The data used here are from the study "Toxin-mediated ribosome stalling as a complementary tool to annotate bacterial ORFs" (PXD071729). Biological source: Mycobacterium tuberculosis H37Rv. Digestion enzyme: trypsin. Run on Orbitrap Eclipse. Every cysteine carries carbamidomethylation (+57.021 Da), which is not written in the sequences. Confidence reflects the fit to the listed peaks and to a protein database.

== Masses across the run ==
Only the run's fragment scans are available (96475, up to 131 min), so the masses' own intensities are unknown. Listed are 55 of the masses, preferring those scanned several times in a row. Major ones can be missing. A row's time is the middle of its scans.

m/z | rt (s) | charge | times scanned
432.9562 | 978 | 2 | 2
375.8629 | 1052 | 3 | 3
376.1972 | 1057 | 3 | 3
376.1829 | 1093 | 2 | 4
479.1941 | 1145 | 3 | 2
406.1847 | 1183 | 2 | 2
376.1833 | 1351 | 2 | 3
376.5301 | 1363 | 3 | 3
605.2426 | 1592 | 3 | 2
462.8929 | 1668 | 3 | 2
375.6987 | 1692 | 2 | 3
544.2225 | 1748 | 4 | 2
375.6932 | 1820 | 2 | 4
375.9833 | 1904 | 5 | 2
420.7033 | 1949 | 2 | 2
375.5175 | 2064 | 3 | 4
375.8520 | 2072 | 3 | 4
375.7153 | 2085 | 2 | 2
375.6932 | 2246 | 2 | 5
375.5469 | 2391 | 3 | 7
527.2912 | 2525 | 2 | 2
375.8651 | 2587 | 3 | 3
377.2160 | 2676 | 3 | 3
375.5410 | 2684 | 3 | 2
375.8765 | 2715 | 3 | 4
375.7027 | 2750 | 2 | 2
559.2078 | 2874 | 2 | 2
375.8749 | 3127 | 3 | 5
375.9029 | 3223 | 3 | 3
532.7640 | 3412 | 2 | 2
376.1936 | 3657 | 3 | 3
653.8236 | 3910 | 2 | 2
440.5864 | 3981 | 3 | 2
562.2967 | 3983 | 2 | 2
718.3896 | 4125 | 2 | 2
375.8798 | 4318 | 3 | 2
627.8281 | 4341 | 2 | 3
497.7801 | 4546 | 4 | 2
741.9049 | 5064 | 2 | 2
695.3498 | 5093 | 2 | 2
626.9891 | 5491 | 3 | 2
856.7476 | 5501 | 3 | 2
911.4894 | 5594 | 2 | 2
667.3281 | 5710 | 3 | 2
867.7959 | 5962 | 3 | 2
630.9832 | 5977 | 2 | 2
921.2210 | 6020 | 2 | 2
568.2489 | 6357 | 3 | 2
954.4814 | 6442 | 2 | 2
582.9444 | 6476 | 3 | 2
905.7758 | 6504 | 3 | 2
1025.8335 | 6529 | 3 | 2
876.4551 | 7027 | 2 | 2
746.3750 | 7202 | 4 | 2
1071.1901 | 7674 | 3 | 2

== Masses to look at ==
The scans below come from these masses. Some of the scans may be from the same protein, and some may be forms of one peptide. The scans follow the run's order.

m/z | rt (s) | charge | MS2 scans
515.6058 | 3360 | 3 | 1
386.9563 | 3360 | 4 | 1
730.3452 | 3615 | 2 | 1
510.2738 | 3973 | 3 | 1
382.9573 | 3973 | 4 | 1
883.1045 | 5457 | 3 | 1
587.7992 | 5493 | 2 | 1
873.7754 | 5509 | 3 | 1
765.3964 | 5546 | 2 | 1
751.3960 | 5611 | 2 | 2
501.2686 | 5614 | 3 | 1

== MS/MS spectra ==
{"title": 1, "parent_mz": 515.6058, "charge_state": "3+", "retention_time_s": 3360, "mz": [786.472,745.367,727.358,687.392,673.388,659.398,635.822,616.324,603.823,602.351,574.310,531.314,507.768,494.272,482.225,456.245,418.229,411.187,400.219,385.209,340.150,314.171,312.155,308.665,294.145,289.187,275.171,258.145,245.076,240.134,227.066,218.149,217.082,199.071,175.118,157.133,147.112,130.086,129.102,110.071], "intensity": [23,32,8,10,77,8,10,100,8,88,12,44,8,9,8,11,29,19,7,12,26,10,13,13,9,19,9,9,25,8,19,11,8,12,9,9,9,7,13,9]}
Sequence: VRNFGIM[Oxidation]AHIDAGK
Posterior probability: 0.90
Assignments:
y1-H2O: 129.102
b5: 574.310
b6: 687.392
b11(2+): 635.822
y1: 147.112
p-CH4SO(3+): 494.272
y3: 275.171
H immonium: 110.071
y3-NH3: 258.145
a6: 659.398
y1-NH3: 130.086
Probably mixed in: EDLAAIEAAK, 2+, precursor 515.77. Ions: y2 218.149, b2 245.076, y3 289.187, y4 418.229, y5 531.314, y6 602.351, y7 673.388, y8 786.472

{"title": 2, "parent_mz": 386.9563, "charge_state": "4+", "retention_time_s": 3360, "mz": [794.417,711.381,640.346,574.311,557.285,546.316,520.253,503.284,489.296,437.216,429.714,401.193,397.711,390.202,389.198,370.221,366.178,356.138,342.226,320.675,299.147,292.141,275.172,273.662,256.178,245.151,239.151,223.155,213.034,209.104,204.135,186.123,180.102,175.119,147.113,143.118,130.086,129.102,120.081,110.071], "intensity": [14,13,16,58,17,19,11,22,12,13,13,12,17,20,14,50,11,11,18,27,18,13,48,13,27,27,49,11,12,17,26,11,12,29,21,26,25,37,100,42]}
The same neutral mass as scan 1, in a different charge state and at about the same time. Shared peaks include scan 1's b5, y1 and y3.
Sequence: VRNFGIM[Oxidation]AHIDAGK
Posterior probability: 0.99
Assignments:
b2-NH3(2+): 120.081
b5: 574.311
b3: 370.221
b2-NH3: 239.151
y3: 275.172
H immonium: 110.071
y1-H2O: 129.102
y6(2+): 320.675
b2: 256.178
y2: 204.135
y1-NH3: 130.086
y5: 503.284
y1: 147.113
y4: 390.202
a5: 546.316
a3: 342.226
AH internal: 209.104
b5-NH3: 557.285
y8-CH4SO(2+): 397.711
y6: 640.346
y8-CH4SO: 794.417
AHID internal: 437.216
y8(2+): 429.714
y7: 711.381
HID internal: 366.178
M[Oxidation]AH internal: 356.138
y2-H2O: 186.123

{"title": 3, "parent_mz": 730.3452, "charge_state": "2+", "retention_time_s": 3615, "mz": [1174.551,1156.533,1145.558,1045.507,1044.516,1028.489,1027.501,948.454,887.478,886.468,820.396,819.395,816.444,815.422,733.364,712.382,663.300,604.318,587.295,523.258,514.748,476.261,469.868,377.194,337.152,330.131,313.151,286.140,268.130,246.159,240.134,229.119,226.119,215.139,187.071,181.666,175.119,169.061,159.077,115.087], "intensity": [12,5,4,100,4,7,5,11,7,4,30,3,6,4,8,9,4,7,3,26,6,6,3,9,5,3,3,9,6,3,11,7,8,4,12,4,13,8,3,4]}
Sequence: EGVEPQSEQVW[Oxidation]R
Posterior probability: 0.90
Assignments:
y8: 1045.507
y6: 820.396
y8(2+): 523.258
y1: 175.119
y9: 1174.551
b2: 187.071
y7: 948.454
b3: 286.140
y2: 377.194
PQ internal: 226.119
b2-H2O: 169.061
y5: 733.364
VE internal: 229.119
y8-NH3: 1028.489
y4: 604.318
b3-H2O: 268.130
y8-NH3(2+): 514.748
y3: 476.261
y9-H2O: 1156.533
y8-H2O: 1027.501
y4-NH3: 587.295
a2: 159.077
PQS internal: 313.151

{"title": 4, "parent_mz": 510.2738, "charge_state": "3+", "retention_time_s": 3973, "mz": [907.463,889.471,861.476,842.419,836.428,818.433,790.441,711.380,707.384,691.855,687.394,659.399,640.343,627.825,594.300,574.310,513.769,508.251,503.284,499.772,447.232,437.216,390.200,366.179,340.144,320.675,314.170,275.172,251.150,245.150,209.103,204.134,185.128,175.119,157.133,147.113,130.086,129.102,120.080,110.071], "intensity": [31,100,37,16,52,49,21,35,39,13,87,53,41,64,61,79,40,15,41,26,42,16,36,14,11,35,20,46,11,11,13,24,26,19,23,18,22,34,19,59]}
Relative to scan 1, the neutral mass is about 16.00 Da lighter. Recurring here: scan 1's b5, b6, y1 and y3. Moved by the same mass, divided by the ion's charge: that scan's b11(2+) to 627.825.
Sequence: VRNFGIMAHIDAGK
Posterior probability: 0.99
Assignments:
b8: 889.471
b6: 687.394
b5: 574.310
b11(2+): 627.825
H immonium: 110.071
a6: 659.399
b7: 818.433
y3: 275.172
y5: 503.284
y6: 640.343
b9(2+): 513.769
a8: 861.476
y4: 390.200
y6(2+): 320.675
y7: 711.380
y1-H2O: 129.102
y2: 204.134
y1-NH3: 130.086
a7: 790.441
b2-NH3(2+): 120.080
y1: 147.113
AHID internal: 437.216
y8: 842.419
HID internal: 366.179
AH internal: 209.103
b13(2+): 691.855
HI internal: 251.150
MAH internal: 340.144
Probably mixed in: LAELFGSQR, 2+, precursor 510.78. Ions: y1 175.119, b2 185.128, b3 314.170, y4 447.232, y5 594.300, y6 707.384, y7 836.428, y8 907.463

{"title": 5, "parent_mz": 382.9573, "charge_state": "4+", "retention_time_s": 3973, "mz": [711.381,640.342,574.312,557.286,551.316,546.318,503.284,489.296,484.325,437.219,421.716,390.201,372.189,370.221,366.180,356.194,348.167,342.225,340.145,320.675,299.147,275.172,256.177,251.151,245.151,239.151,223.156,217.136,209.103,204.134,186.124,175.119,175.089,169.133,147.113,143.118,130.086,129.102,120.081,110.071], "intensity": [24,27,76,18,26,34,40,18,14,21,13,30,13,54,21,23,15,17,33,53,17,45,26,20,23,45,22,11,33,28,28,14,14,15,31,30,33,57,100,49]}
Same neutral mass as scan 4, in a different charge state and at about the same time. Shared peaks include that scan's y1, y2, y3, y4, y5, y6, y6(2+) and y7.
Sequence: VRNFGIMAHIDAGK
Posterior probability: 0.99
Assignments:
b2-NH3(2+): 120.081
b5: 574.312
y1-H2O: 129.102
b3: 370.221
y6(2+): 320.675
H immonium: 110.071
y3: 275.172
b2-NH3: 239.151
y5: 503.284
a5: 546.318
y1-NH3: 130.086
AH internal: 209.103
MAH internal: 340.145
y1: 147.113
y4: 390.201
y2-H2O: 186.124
y2: 204.134
y6: 640.342
b2: 256.177
y7: 711.381
y7(2+): 356.194
HI-CO internal: 223.156
AHID internal: 437.219
HID internal: 366.180
HI internal: 251.151
b5-NH3: 557.286
a3: 342.225
y8(2+): 421.716
y4-H2O: 372.189

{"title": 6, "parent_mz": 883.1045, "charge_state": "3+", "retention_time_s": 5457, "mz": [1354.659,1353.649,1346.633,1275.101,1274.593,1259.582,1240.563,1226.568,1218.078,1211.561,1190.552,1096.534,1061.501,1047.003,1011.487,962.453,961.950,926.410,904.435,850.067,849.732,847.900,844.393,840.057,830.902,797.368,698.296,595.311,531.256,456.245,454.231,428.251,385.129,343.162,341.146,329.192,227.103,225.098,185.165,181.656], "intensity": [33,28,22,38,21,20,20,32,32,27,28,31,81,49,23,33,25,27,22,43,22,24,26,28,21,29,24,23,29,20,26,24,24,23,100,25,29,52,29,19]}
Sequence: VLDGAVAVFDGKEGVEPQSEQVW[Dioxidation]R
Posterior probability: 0.35
Assignments:
y8: 1061.501
y18(2+): 1047.003
y16(2+)+i: 962.453
y22(2+): 1218.078
y19(2+): 1096.534
y8(2+): 531.256
a2: 185.165
y9: 1190.552
VEPQ internal: 454.231
y16(2+): 961.950
a5: 428.251
DGAV internal: 343.162
y17(2+): 1011.487
y11: 1346.633
y14(2+): 830.902
b5: 456.245

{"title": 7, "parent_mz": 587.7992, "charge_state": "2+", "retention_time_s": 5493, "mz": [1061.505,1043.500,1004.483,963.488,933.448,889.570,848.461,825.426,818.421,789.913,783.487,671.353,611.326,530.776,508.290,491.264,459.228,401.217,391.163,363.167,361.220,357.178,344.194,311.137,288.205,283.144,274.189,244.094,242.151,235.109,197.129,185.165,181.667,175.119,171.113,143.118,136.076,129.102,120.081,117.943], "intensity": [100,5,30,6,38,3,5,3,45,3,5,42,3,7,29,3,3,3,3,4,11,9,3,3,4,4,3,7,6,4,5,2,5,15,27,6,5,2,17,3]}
Sequence: IGADFYFSVR
Posterior probability: 0.99
Assignments:
y9: 1061.505
y6: 818.421
y5: 671.353
y7: 933.448
y8: 1004.483
y4: 508.290
b2: 171.113
F immonium: 120.081
y1: 175.119
y3: 361.220
b4: 357.178
GAD internal: 244.094
a2: 143.118
b3: 242.151
Y immonium: 136.076
y9-H2O: 1043.500
FS internal: 235.109
GADF internal: 391.163
y4-NH3: 491.264
y3-NH3: 344.194
y2: 274.189

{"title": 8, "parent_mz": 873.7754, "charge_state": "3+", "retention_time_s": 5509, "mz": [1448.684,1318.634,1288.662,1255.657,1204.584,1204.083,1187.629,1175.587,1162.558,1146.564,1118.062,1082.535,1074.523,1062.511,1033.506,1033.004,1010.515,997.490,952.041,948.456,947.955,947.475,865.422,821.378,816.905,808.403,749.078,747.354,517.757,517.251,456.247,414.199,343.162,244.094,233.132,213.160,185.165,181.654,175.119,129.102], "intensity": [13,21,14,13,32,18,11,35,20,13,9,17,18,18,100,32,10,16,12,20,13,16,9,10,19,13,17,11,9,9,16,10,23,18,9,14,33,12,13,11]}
Sequence: VLDGAVAVFDGKEGVEPQSEQVW[Trp->Kynurenin]R
Posterior probability: 0.80
Assignments:
y8: 1033.506
a2: 185.165
y22(2+)+i: 1204.584
y18(2+): 1033.004
DGAV internal: 343.162
y11: 1318.634
y9: 1162.558
y16(2+)+i: 948.456
y14(2+): 816.905
y22(2+): 1204.083
DGA internal: 244.094
y19(2+): 1082.535
y17(2+): 997.490
b5: 456.247
b2: 213.160
y1: 175.119
y21(2+): 1146.564
y16(2+): 947.955
y6: 808.403
y8(2+)+i: 517.757
y8(2+): 517.251
y15-H2O(2+): 865.422
y20(2+): 1118.062

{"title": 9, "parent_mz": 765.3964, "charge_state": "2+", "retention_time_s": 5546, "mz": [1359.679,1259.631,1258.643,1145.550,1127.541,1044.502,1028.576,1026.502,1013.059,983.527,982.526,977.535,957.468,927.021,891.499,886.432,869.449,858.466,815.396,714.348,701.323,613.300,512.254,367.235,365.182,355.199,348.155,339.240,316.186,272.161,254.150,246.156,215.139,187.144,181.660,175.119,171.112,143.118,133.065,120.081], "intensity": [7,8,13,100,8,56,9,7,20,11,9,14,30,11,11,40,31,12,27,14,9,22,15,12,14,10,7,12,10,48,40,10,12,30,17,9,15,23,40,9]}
Sequence: GITITSAATTTFW[Dioxidation]K
Posterior probability: 0.90
Assignments:
y10: 1145.550
y9: 1044.502
b3: 272.161
b3-H2O: 254.150
y7: 886.432
y8: 957.468
IT-CO internal: 187.144
y6: 815.396
a2: 143.118
y4: 613.300
y3: 512.254
b2: 171.112
y2: 365.182
y5: 714.348
y11: 1258.643
b4-H2O: 367.235
IT internal: 215.139
TIT internal: 316.186
F immonium: 120.081
y10-H2O: 1127.541
y2-NH3: 348.155
y12: 1359.679

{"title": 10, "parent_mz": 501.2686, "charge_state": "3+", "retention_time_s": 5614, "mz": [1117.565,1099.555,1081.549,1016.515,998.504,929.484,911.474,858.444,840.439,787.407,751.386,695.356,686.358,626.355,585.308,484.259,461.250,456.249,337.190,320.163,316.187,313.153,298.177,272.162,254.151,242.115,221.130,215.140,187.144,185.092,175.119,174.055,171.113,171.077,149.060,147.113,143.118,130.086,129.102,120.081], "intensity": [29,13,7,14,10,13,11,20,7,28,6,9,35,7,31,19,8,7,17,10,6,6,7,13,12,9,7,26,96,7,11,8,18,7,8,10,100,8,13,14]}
Relative to scan 9, the neutral mass is about 27.99 Da lighter. Recurring here: scan 9's b2 and b3. Shifted by that mass: scan 9's y2 to 337.190, y3 to 484.259, y4 to 585.308, y5 to 686.358, y6 to 787.407.
Sequence: GITITSAATTTFW[Trp->Kynurenin]K
Posterior probability: 0.90
Assignments:
a2: 143.118
IT-CO internal: 187.144
y5: 686.358
y4: 585.308
y10: 1117.565
y6: 787.407
IT internal: 215.140
y7: 858.444
y3: 484.259
b2: 171.113
y2: 337.190
y9: 1016.515
F immonium: 120.081
y10-H2O: 1099.555
b3: 272.162
y1-H2O: 129.102
y8: 929.484
b3-H2O: 254.151
y8-H2O: 911.474
y2-NH3: 320.163
y9-H2O: 998.504
y1: 147.113
y1-NH3: 130.086
y7-H2O: 840.439
b7-H2O: 626.355
TIT-H2O internal: 298.177
TIT internal: 316.187

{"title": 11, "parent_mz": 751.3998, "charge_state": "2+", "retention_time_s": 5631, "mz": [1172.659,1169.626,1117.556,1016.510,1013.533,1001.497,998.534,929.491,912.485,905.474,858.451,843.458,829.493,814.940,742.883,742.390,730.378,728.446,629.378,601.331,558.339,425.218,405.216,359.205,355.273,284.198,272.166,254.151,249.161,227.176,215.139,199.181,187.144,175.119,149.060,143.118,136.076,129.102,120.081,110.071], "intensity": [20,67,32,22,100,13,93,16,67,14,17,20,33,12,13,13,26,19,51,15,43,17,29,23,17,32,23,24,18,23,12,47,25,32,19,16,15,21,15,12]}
Sequence: GITITSAATTTFW[Trp->Kynurenin]K
Posterior probability: 0.35
Assignments:
b3-H2O: 254.151
b3: 272.166
y7: 858.451
y8: 929.491
a2: 143.118
F immonium: 120.081

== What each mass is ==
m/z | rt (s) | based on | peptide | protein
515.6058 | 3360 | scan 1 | VRNFGIM[Oxidation]AHIDAGK | fusA
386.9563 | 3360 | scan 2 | VRNFGIM[Oxidation]AHIDAGK | fusA
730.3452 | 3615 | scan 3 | EGVEPQSEQVW[Oxidation]R | fusA
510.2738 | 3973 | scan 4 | VRNFGIMAHIDAGK | fusA
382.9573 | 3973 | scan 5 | VRNFGIMAHIDAGK | fusA
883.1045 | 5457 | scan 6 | VLDGAVAVFDGKEGVEPQSEQVW[Dioxidation]R (only a guess) | fusA, if the peptide is right
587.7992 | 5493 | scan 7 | IGADFYFSVR | fusA
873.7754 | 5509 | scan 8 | VLDGAVAVFDGKEGVEPQSEQVW[Trp->Kynurenin]R (uncertain) | fusA, if the peptide is right
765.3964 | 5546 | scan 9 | GITITSAATTTFW[Dioxidation]K | fusA
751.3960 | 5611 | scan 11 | GITITSAATTTFW[Trp->Kynurenin]K (only a guess) | fusA, if the peptide is right
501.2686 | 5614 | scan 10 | GITITSAATTTFW[Trp->Kynurenin]K | fusA

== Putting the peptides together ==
- Scans 1, 2, 3, 4, 5, 7, 9 and 10: 4 peptides of Elongation factor G (fusA, P9WNM7). These scans cover residues 13-26, 63-76, 113-124 and 143-152 of its 701 residues. Scans 6, 8 and 11 may belong here too.